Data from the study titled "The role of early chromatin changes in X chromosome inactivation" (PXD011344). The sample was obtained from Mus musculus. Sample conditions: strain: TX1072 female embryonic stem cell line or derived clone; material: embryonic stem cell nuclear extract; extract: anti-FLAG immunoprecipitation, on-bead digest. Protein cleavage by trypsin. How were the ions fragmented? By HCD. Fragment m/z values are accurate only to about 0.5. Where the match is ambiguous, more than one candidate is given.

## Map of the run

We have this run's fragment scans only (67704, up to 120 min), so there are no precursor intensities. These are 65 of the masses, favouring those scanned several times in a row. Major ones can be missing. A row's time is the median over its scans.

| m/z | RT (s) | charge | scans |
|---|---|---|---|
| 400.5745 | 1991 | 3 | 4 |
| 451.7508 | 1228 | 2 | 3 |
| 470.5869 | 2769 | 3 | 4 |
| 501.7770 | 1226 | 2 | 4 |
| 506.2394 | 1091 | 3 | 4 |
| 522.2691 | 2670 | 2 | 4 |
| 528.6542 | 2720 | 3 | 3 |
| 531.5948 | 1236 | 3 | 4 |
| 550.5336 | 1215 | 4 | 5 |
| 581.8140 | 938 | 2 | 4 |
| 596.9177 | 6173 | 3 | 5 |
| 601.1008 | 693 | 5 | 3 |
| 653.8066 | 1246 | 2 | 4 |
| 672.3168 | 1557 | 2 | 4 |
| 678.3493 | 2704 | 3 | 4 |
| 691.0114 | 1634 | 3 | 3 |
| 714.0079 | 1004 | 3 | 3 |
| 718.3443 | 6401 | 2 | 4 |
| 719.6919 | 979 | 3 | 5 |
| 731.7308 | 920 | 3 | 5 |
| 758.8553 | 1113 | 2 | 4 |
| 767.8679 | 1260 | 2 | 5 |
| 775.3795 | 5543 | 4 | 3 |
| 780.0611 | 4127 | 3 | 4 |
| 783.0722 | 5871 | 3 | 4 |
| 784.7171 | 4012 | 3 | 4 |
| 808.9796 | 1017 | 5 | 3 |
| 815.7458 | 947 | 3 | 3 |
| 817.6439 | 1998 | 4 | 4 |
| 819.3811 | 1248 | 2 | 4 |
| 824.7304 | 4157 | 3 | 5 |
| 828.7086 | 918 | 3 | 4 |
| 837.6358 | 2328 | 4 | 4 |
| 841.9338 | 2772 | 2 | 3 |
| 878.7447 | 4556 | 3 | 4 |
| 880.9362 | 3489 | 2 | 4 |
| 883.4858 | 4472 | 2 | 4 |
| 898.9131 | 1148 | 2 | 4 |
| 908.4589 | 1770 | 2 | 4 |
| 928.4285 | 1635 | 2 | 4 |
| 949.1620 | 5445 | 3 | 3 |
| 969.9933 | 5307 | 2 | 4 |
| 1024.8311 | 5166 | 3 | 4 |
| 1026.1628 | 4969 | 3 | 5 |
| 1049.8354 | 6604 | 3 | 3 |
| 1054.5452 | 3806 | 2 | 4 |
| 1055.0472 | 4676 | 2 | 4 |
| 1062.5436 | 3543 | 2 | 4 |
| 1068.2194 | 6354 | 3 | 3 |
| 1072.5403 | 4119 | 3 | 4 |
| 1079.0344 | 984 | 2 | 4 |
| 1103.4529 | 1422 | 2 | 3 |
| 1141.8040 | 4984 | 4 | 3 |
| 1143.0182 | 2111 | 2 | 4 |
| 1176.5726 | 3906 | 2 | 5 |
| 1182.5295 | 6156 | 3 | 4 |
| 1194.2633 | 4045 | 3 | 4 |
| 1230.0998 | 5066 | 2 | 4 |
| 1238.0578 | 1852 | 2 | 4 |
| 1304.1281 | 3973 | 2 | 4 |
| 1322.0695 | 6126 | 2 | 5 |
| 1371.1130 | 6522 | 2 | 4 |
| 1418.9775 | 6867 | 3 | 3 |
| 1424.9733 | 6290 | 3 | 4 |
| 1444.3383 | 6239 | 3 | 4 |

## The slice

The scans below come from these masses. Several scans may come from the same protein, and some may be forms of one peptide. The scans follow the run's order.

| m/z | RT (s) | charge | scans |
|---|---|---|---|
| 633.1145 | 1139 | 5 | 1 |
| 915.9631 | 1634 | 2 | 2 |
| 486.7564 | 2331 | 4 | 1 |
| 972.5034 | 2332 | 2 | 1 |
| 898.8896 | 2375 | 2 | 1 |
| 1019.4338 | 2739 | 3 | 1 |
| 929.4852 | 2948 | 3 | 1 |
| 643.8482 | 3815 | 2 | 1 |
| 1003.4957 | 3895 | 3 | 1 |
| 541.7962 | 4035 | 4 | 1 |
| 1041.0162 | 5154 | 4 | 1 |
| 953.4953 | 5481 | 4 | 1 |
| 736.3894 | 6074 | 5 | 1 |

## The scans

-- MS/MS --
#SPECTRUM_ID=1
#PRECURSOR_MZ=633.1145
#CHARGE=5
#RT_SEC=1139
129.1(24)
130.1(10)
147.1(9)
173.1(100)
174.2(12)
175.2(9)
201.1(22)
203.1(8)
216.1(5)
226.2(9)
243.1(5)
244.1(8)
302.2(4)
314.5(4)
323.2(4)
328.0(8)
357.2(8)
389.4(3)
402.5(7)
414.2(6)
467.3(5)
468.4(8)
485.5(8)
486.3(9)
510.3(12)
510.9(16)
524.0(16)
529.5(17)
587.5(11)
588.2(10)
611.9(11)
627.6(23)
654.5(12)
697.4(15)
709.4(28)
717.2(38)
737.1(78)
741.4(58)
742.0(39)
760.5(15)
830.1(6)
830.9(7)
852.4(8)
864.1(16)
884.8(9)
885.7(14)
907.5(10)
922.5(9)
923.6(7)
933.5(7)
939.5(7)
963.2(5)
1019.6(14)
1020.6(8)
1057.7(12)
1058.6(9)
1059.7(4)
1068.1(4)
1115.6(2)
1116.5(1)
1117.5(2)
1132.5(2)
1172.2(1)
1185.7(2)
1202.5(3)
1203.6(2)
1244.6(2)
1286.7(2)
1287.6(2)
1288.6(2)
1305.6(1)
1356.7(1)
Interpreted peaks: nothing assigned
Top candidate: none found

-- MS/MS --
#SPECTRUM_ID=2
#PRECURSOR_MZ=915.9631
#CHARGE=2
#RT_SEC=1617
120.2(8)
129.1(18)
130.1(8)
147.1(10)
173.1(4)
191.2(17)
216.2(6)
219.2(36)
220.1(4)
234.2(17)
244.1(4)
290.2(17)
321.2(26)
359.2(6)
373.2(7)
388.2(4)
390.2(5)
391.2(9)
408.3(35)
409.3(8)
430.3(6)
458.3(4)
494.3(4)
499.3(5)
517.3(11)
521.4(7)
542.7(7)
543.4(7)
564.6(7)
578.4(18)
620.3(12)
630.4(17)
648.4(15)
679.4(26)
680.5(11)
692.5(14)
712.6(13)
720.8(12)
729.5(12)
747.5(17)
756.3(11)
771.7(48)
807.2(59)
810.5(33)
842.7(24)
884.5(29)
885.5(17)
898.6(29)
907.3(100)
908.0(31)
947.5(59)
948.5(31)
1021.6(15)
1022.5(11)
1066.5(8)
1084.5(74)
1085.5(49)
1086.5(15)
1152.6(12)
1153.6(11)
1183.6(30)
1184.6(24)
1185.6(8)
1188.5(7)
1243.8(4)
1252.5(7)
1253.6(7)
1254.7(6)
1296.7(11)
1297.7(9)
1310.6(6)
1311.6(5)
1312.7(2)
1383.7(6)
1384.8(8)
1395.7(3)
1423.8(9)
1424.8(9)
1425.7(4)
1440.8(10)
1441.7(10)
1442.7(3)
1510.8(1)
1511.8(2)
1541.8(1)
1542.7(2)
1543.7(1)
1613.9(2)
Interpreted peaks: {"y1 +K": 147.1, "y2 +S": 234.2, "y3 +S": 321.2, "y4 +S": 408.3, "y5 +L": 521.4, "y6 +G": 578.4, "y7 +T": 679.4, "y8 +M": 810.5, "y9 +H": 947.5, "y10 +H": 1084.5, "y11 +V": 1183.6, "y12 +L": 1296.7, "y13 +S": 1383.7, "y13(2+)": 692.5, "y14 +G": 1440.8, "y15 +T": 1541.8, "y15(2+)": 771.7, "y16(2+) +A": 807.2, "y17(2+) +A": 842.7, "b2 +FA": 219.2, "b3 +A": 290.2, "b4 +T": 391.2, "b7 +GSL": 648.4, "b8 +V": 747.5, "b9 +H": 884.5, "b10 +H": 1021.6, "b11 +M": 1152.6, "b12 +T": 1253.6, "b13 +G": 1310.6, "b14 +L": 1423.8, "b15 +S": 1510.8, "y1-H2O": 129.1, "y2-H2O": 216.2, "y4-H2O": 390.2, "y10-H2O": 1066.5, "b4-H2O": 373.2, "b5-H2O": 430.3, "b6-H2O": 517.3, "b7-H2O": 630.4, "b8-H2O": 729.5, "a2": 191.2, "precursor-H2O(2+)": 907.3, "y4 M+1": 409.3, "y7 M+1": 680.5, "b9 M+1": 885.5, "y9 M+1": 948.5, "b10 M+1": 1022.5, "y10 M+1": 1085.5, "y11 M+1": 1184.6, "b12 M+1": 1254.7, "y12 M+1": 1297.7, "b13 M+1": 1311.6, "b14 M+1": 1424.8, "y14 M+1": 1441.7}
Top candidate: FAATGSLVHHMTGLSSSK
Confidence: 0.99
Not ruled out: none found
From: Polymerase delta-interacting protein 3 (Poldip3, Q8BG81)

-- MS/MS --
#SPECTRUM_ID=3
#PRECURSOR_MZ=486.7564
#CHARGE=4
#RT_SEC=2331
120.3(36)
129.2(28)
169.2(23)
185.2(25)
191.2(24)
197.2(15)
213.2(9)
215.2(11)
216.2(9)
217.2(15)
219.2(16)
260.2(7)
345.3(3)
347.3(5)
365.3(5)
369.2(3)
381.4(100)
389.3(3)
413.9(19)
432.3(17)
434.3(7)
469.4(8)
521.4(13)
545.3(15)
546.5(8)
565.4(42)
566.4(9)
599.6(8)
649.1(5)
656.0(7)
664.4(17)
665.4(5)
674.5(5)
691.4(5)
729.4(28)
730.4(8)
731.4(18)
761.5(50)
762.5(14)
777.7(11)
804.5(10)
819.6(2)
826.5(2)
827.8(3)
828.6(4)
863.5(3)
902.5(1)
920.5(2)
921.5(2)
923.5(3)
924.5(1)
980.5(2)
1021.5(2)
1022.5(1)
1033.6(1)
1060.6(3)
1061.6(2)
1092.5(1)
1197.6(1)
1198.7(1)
Against scan 2, the neutral mass is about 113.08 Da heavier. Shared peaks include scan 2's b2 and b10. Moved by the same mass: scan 2's y1 to 260.2 (y2 here), y2 to 347.3 (y3 here), y3 to 434.3 (y4 here), y4 to 521.4 (y5 here), y6 to 691.4 (y7 here).
Interpreted peaks: {"y2 +KL": 260.2, "y3 +S": 347.3, "y4 +S": 434.3, "y5 +S": 521.4, "y7 +GL": 691.4, "y9 +MT": 923.5, "y10 +H": 1060.6, "y11 +H": 1197.6, "y12(2+) +V": 649.1, "y15(2+) +GSL": 777.7, "y16(2+) +T": 827.8, "y17(2+) +A": 863.5, "b2 +FA": 219.2, "b10": 1021.5, "b13(2+) +MTG": 656.0, "y7-NH3": 674.5, "b8-H2O": 729.4, "a2": 191.2, "F immonium": 120.3, "b8-H2O M+1": 730.4, "y9 M+1": 924.5, "y10 M+1": 1061.6}
Top candidate: FAATGSLVHHMTGLSSSKL
Confidence: 0.99
Not ruled out: none found
From: Polymerase delta-interacting protein 3 (Poldip3, Q8BG81)

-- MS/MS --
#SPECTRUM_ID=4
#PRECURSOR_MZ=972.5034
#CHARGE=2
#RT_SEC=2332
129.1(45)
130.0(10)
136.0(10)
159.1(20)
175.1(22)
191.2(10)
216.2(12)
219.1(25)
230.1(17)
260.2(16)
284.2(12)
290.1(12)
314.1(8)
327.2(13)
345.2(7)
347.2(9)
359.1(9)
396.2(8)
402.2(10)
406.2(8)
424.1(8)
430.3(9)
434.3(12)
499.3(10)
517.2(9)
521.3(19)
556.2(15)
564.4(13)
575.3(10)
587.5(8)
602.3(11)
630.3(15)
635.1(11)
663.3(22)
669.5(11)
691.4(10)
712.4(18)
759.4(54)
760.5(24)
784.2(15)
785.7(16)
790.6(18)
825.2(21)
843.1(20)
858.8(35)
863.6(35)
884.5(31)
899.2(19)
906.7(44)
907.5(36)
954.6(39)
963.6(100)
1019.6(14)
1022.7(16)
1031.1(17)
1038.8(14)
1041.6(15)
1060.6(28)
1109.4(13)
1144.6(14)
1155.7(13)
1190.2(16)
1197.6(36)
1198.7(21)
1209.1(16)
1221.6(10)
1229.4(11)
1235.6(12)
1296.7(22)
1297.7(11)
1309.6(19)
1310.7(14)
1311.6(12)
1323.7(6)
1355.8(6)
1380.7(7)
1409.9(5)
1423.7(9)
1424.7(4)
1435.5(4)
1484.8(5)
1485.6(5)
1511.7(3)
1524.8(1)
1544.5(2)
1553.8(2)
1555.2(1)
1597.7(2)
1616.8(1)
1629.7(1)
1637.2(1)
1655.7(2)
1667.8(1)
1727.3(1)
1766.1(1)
Same neutral mass as scan 3, at another charge and at about the same time. The peaks in common include that scan's y2, y3, y4, y5, y7, y10, y11 and y17(2+).
Interpreted peaks: {"y2 +KL": 260.2, "y3 +S": 347.2, "y4 +S": 434.3, "y5 +S": 521.3, "y7 +GL": 691.4, "y10 +HMT": 1060.6, "y11 +H": 1197.6, "y12 +V": 1296.7, "y13 +L": 1409.9, "y15 +GS": 1553.8, "y17(2+) +AT": 863.6, "y18(2+) +A": 899.2, "b2 +FA": 219.1, "b3 +A": 290.1, "b9": 884.5, "b13": 1310.7, "b14 +L": 1423.7, "b14(2+)": 712.4, "b16 +SS": 1597.7, "b17(2+) +S": 843.1, "b5-H2O": 430.3, "b6-H2O": 517.2, "b7-H2O": 630.3, "b12-H2O": 1235.6, "a2": 191.2, "precursor-H2O(2+)": 963.6, "y11 M+1": 1198.7, "y12 M+1": 1297.7, "b13 M+1": 1311.6, "b14 M+1": 1424.7}
Top candidate: FAATGSLVHHMTGLSSSKL
Confidence: 0.99
Not ruled out: none found
From: Polymerase delta-interacting protein 3 (Poldip3, Q8BG81)

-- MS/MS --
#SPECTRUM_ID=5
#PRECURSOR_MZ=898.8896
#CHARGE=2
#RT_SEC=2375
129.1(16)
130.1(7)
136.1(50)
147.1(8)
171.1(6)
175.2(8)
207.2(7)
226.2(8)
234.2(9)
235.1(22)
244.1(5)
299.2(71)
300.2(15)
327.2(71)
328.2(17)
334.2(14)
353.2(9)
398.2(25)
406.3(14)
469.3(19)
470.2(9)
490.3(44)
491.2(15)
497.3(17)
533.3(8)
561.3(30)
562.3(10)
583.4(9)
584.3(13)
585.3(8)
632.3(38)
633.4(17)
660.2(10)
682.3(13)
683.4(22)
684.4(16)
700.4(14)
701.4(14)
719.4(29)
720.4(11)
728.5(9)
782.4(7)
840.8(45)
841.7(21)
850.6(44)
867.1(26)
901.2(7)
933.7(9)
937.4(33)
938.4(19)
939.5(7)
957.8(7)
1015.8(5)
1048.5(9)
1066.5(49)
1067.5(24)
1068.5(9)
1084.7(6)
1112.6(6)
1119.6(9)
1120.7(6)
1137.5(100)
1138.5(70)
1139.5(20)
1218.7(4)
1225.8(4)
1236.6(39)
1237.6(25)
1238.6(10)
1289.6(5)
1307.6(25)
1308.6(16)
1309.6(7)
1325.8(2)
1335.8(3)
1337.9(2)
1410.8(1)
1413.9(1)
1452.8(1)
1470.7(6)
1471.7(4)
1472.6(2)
Interpreted peaks: {"y1 +K": 147.1, "y2 +S": 234.2, "y4 +TA": 406.3, "y6 +PE": 632.3, "y7 +S": 719.4, "y9 +CD": 937.4, "y9(2+)": 469.3, "y10 +E": 1066.5, "y11 +A": 1137.5, "y12 +V": 1236.6, "y13 +A": 1307.6, "y14 +Y": 1470.7, "b2 +YY": 327.2, "b3 +Y": 490.3, "b4 +A": 561.3, "b5 +V": 660.2, "y1-H2O": 129.1, "y7-H2O": 701.4, "y10-H2O": 1048.5, "y12-H2O": 1218.7, "y13-H2O": 1289.6, "y14-H2O": 1452.8, "a2": 299.2, "a4": 533.3, "b3 M+1": 491.2, "b4 M+1": 562.3, "y6 M+1": 633.4, "y7 M+1": 720.4, "y9 M+1": 938.4, "y10 M+1": 1067.5, "y11 M+1": 1138.5, "y12 M+1": 1237.6, "y13 M+1": 1308.6, "y14 M+1": 1471.7}
Top candidate: YYYAVAECDSPETASK
Confidence: 0.99
Not ruled out: none found
From: ESF1 homolog (Esf1, Q3V1V3)

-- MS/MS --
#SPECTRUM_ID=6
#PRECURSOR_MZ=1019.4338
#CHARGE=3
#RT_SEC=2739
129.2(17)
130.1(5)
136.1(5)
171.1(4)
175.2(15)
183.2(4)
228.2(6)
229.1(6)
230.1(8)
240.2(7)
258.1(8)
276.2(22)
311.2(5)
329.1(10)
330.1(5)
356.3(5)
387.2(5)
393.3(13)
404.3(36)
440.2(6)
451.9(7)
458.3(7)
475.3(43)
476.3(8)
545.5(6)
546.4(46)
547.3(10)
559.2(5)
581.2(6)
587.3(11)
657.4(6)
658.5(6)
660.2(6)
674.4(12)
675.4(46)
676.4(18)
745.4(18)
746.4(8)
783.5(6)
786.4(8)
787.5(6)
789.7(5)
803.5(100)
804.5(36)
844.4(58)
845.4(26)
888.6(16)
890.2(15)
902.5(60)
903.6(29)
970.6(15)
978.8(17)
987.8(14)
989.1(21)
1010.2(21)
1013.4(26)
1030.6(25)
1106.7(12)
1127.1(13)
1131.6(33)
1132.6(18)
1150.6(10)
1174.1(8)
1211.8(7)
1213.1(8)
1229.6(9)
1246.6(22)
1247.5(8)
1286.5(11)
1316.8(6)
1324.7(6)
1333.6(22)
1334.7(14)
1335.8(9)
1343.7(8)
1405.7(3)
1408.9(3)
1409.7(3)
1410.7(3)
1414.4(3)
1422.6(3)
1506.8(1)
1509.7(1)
Interpreted peaks: nothing assigned
Top candidate: unknown

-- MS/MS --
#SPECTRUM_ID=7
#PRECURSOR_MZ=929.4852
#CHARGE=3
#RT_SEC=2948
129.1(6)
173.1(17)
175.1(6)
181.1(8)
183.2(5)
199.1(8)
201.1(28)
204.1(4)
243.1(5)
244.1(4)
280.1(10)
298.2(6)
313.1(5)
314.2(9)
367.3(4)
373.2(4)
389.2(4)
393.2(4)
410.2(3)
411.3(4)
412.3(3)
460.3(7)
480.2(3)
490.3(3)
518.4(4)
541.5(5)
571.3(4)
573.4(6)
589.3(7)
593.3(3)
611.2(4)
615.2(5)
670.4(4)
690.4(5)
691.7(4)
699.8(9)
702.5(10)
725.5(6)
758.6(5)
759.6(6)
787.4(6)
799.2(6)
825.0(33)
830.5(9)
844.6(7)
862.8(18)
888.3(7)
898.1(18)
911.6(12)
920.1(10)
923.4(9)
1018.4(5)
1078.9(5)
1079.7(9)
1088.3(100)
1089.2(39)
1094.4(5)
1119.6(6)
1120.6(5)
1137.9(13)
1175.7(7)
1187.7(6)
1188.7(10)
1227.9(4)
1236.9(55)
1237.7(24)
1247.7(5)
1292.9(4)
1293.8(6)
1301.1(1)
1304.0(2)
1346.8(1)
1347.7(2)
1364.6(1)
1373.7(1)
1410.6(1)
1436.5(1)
Interpreted peaks: {"y4": 490.3, "y5 +V": 589.3, "y9": 1018.4, "y10 +T": 1119.6, "y11 +K": 1247.7, "y12 +V": 1346.8, "y19(2+)": 1088.3, "y20(2+) +V": 1137.9, "y22(2+) +PT": 1236.9, "y23(3+) +L": 862.8, "b2 +TV": 201.1, "b3 +L": 314.2, "b4 +P": 411.3, "b6 +TV": 611.2, "y1-H2O": 129.1, "y5-H2O": 571.3, "b2-H2O": 183.2, "b6-H2O": 593.3, "a2": 173.1, "y22(3+) or b15-H2O(2+)": 825.0, "precursor-H2O(3+)": 923.4, "y10 M+1": 1120.6}
Top candidate: TVLPTVPESQEEEVKTSQLTVQQSK at M+1
Confidence: 0.55
Not ruled out: TVLPTVPESQ(deam)EEEVKTSQLTVQQSK (prob. 0.30)
The 1 Da shift has two readings: isotope or deamidation.
From: Zinc finger CCCH domain-containing protein 11A (Zc3h11a, Q6NZF1)

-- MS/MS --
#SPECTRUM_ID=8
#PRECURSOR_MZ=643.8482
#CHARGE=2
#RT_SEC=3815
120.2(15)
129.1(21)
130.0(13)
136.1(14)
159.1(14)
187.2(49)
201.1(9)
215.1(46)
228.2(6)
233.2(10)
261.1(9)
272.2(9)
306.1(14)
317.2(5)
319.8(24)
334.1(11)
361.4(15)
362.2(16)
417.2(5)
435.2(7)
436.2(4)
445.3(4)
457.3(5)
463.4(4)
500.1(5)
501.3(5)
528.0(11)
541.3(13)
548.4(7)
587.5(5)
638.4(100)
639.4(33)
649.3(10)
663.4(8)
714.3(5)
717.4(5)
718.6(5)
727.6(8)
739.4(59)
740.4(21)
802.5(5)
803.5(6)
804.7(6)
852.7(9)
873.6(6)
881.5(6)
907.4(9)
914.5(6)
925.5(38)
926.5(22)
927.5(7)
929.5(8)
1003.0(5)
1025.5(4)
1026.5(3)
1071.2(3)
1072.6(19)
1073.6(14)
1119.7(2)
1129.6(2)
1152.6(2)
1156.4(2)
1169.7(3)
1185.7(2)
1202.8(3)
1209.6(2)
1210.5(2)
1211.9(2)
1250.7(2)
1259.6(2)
Interpreted peaks: {"y2 +PR": 272.2, "y5 +PAT": 541.3, "y6 +P": 638.4, "y6(2+)": 319.8, "y7 +T": 739.4, "y8 +W": 925.5, "y8(2+)": 463.4, "y9 +F": 1072.6, "y10 +L": 1185.7, "b2 +TL": 215.1, "b3 +F": 362.2, "b4 +W": 548.4, "b5 +T": 649.3, "b8 +PPA": 914.5, "y7-H2O(2+)": 361.4, "y8-H2O": 907.4, "y9-H2O(2+)": 528.0, "a2": 187.2, "a3": 334.1, "F immonium": 120.2, "W immonium": 159.1, "y6 M+1": 639.4, "y7 M+1": 740.4, "y8 M+1": 926.5, "y9 M+1": 1073.6}
Top candidate: TLFWTPPATPR
Confidence: 0.99
Not ruled out: none found
From: RBPJ-interacting and tubulin-associated protein 1 (Rita1, Q9D1H0)

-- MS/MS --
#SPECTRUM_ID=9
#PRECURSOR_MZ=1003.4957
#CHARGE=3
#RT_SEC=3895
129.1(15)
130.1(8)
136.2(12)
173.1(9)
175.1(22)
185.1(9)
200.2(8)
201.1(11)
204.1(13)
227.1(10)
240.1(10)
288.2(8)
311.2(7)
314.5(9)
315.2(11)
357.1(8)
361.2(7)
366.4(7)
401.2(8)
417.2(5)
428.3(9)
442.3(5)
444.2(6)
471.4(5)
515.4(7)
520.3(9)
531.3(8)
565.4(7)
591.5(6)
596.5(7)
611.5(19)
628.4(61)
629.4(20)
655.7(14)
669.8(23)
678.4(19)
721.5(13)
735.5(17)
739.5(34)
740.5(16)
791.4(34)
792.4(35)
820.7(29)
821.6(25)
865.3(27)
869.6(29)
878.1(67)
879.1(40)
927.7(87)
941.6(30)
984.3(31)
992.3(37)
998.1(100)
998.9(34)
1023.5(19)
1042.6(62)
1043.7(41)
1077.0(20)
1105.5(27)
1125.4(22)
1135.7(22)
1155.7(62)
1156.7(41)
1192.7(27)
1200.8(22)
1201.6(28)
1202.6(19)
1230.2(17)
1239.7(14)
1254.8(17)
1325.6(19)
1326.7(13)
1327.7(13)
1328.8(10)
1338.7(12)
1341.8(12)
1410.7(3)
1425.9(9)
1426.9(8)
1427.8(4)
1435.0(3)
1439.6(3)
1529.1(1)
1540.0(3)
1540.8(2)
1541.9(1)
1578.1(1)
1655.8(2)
Interpreted peaks: nothing assigned
Top candidate: unknown

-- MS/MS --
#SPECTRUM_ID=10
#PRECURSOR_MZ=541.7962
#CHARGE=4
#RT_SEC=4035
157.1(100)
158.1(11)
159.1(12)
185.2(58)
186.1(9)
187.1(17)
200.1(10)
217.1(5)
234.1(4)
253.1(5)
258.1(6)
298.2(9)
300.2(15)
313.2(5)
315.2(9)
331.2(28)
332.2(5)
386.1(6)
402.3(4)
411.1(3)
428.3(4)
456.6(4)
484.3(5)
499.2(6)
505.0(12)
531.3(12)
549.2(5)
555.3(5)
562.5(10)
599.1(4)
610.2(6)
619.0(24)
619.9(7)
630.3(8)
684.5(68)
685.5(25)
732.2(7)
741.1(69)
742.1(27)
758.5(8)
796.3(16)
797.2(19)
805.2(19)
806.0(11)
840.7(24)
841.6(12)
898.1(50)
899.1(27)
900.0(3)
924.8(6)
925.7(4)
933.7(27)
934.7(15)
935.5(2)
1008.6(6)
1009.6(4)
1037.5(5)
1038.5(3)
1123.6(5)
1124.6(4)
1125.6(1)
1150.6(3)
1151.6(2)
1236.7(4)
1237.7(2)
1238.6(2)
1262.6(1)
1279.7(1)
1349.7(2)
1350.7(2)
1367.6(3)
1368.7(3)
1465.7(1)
Interpreted peaks: {"y2 +SK": 234.1, "y3 +P": 331.2, "y4 +A": 402.3, "y6 +NN": 630.3, "y7 +K": 758.5, "y9 +HL": 1008.6, "y9(2+)": 505.0, "y10 +D": 1123.6, "y10(2+)": 562.5, "y11 +L": 1236.7, "y11(2+)": 619.0, "y12 +M": 1367.6, "y12(2+)": 684.5, "y13(2+) +I": 741.1, "y14(2+) +Q": 805.2, "y15(2+) +A": 840.7, "y16(2+) +D": 898.1, "y16(3+)": 599.1, "y17(2+) +A": 933.7, "b2 +AL": 185.2, "b3 +L": 298.2, "b5 +AD": 484.3, "b6 +A": 555.3, "b8 +QI": 796.3, "y2-NH3": 217.1, "y3-H2O": 313.2, "y5-NH3": 499.2, "y19-H2O(2+)": 1037.5, "a2": 157.1, "y9 M+1": 1009.6, "y10 M+1": 1124.6, "y11 M+1": 1237.7, "y12 M+1": 1368.7}
Top candidate: ALLADAQIMLDHLKNNAPSK at M+1
Confidence: 0.90
Not ruled out: M(ox)HTAVKLNEVIVNKSHEAK (prob. 0.05)
More than one sequence is compatible with the scan.
From: Unconventional myosin-XVIIIa (Myo18a, Q9JMH9)

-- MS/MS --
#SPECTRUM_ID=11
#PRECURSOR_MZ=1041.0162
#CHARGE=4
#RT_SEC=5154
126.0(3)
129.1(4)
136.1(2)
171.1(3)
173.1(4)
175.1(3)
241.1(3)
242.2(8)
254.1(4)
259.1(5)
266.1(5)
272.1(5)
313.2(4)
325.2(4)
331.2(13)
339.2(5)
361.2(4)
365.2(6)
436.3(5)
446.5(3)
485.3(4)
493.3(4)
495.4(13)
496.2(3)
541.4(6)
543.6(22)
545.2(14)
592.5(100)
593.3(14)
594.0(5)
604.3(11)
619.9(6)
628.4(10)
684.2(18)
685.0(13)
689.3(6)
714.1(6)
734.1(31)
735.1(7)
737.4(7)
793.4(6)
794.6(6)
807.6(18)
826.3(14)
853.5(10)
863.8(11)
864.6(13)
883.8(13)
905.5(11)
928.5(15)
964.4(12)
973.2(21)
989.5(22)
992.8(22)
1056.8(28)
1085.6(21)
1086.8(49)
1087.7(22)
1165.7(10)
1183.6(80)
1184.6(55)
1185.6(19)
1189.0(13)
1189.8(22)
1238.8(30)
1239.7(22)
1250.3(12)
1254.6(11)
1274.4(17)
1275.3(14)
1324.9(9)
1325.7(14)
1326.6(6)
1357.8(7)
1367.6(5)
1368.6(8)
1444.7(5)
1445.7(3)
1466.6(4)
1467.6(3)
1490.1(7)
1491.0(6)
Interpreted peaks: {"y1 +R": 175.1, "y23(2+)": 1238.8, "y24(2+) +A": 1274.4, "y28(2+)": 1490.1, "b5": 604.3, "b11": 1183.6, "b13 +GK": 1368.6, "b13(2+)": 685.0, "y11-NH3": 1254.6, "b11(2+) or y10(2+)": 592.5, "b10 or y20(2+)": 1086.8, "b22-H2O(2+) or b11-H2O": 1165.7}
Top candidate: EMVEDPQSGLPGKVFACLSVLFVATTAVSLCVSTM(ox)PDFR
Confidence: 0.45
Not ruled out: EM(ox)VEDPQSGLPGKVFACLSVLFVATTAVSLCVSTMPDFR (prob. 0.40)
The site of the modification is ambiguous.
From: Voltage-gated potassium channel regulatory subunit KCNG4 (Kcng4, Q80XM3)

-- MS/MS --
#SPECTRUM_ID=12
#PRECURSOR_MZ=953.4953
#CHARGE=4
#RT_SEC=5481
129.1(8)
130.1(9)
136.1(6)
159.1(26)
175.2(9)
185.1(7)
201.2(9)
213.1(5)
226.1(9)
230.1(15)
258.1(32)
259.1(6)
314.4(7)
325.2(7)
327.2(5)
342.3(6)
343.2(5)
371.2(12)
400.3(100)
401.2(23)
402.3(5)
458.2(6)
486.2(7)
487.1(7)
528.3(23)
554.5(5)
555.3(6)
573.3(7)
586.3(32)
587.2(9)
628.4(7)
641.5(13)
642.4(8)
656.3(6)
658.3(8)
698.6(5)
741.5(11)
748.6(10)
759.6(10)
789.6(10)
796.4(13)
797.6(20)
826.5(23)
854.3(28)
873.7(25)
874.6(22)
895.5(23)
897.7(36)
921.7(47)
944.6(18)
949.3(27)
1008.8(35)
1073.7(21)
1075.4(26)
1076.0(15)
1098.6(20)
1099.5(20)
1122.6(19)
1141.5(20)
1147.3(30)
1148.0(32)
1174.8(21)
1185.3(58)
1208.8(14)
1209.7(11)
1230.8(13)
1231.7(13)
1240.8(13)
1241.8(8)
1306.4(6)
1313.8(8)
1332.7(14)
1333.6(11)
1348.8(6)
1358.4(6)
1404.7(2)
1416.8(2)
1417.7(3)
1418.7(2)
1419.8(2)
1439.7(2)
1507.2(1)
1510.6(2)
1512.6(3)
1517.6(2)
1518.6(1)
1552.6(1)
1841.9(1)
Interpreted peaks: {"y1 +R": 175.2, "y5": 528.3, "y6 +L": 641.5, "y8 +GQ": 826.5, "y11 +GSQ": 1098.6, "y13 +FS": 1332.7, "y30(3+)": 1076.0, "b3 +ADR": 343.2, "b5 +GS": 487.1, "b6 +V": 586.3, "b7(2+) +P": 342.3, "b8 +I": 796.4, "b9 +V": 895.5, "b11 +NL": 1122.6, "b15(2+)": 797.6, "b16(2+) +L": 854.3, "b17(2+) +S": 897.7, "b22(3+)": 789.6, "b24(2+) +LF": 1313.8, "b3-H2O": 325.2, "b20-H2O(2+)": 1073.7, "b22-H2O(2+)": 1174.8, "y4 or b4": 400.3, "precursor-H2O(4+)": 949.3, "W immonium": 159.1, "b6 M+1": 587.2, "y13 M+1": 1333.6}
Top candidate: ADRGSVPIVNLKDEVLSPSWDSLFSGSQGQLQPGAR
Confidence: 0.99
Not ruled out: none found
From: Collagen alpha-1(XVIII) chain (Col18a1, P39061)

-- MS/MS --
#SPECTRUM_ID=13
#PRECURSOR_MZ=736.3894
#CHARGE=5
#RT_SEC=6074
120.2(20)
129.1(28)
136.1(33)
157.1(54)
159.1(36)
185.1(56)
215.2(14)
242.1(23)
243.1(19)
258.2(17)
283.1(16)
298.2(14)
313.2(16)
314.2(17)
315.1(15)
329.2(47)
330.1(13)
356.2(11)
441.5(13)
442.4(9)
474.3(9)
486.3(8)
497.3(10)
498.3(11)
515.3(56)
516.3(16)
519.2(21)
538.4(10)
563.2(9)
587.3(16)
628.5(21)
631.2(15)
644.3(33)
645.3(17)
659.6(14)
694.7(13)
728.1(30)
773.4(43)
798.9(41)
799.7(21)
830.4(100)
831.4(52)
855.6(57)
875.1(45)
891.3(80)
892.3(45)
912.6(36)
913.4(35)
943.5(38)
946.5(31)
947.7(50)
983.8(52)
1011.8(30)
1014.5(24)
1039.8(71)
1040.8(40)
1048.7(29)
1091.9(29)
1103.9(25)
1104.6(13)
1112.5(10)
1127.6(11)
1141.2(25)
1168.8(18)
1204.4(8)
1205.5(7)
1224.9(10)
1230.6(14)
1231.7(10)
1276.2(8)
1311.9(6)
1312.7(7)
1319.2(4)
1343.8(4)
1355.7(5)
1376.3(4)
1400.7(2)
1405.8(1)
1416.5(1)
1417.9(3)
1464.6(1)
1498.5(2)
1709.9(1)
Interpreted peaks: {"y3 +GPR": 329.2, "y4 +W": 515.3, "y4(2+)": 258.2, "y5 +E": 644.3, "y6 +E": 773.4, "y7 +G": 830.4, "y8 +L": 943.5, "y9 +A": 1014.5, "y10 +L": 1127.6, "y11 +C": 1230.6, "y12 +L": 1343.8, "b2 +LA": 185.1, "b3 +E": 314.2, "b15(2+)": 891.3, "b16(2+) +L": 947.7, "b18(2+) +AL": 1039.8, "b19(2+) +K": 1103.9, "b21(2+) +EL": 1224.9, "b22(2+) +C": 1276.2, "b24(3+) +LA": 912.6, "y4-H2O": 497.3, "y4-NH3": 498.3, "b5-H2O": 538.4, "a2 or y1-H2O": 157.1, "W immonium": 159.1, "y4 M+1": 516.3, "y5 M+1": 645.3, "y7 M+1": 831.4, "y11 M+1": 1231.7}
Top candidate: LAELEGRQEELLRENLALKELCLALGEEWGPR
Confidence: 0.99
Not ruled out: none found
From: Coiled-coil domain-containing protein 85B (Ccdc85b, Q6PDY0)

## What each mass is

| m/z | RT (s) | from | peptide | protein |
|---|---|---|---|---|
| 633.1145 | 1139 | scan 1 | no label | - |
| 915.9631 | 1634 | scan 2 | FAATGSLVHHMTGLSSSK | Poldip3 |
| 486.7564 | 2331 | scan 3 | FAATGSLVHHMTGLSSSKL | Poldip3 |
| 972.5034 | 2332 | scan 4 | FAATGSLVHHMTGLSSSKL | Poldip3 |
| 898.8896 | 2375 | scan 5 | YYYAVAECDSPETASK | Esf1 |
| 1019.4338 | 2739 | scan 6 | no label | - |
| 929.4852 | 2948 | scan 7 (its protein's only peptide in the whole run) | TVLPTVPESQEEEVKTSQLTVQQSK at M+1 (uncertain) | Zc3h11a (rests on one peptide) |
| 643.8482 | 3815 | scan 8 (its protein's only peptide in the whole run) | TLFWTPPATPR | Rita1 (rests on one peptide) |
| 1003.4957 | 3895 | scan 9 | no label | - |
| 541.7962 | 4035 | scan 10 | ALLADAQIMLDHLKNNAPSK at M+1 | Myo18a |
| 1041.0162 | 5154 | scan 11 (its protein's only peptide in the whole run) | EMVEDPQSGLPGKVFACLSVLFVATTAVSLCVSTM(ox)PDFR (site uncertain) | Kcng4 (rests on one peptide) |
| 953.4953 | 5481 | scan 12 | ADRGSVPIVNLKDEVLSPSWDSLFSGSQGQLQPGAR | Col18a1 |
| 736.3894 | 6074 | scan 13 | LAELEGRQEELLRENLALKELCLALGEEWGPR | Ccdc85b |

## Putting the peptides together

- Scans 2, 3 and 4: 2 peptides of Polymerase delta-interacting protein 3 (Poldip3, Q8BG81). These scans cover residues 201-219 of its 420 residues.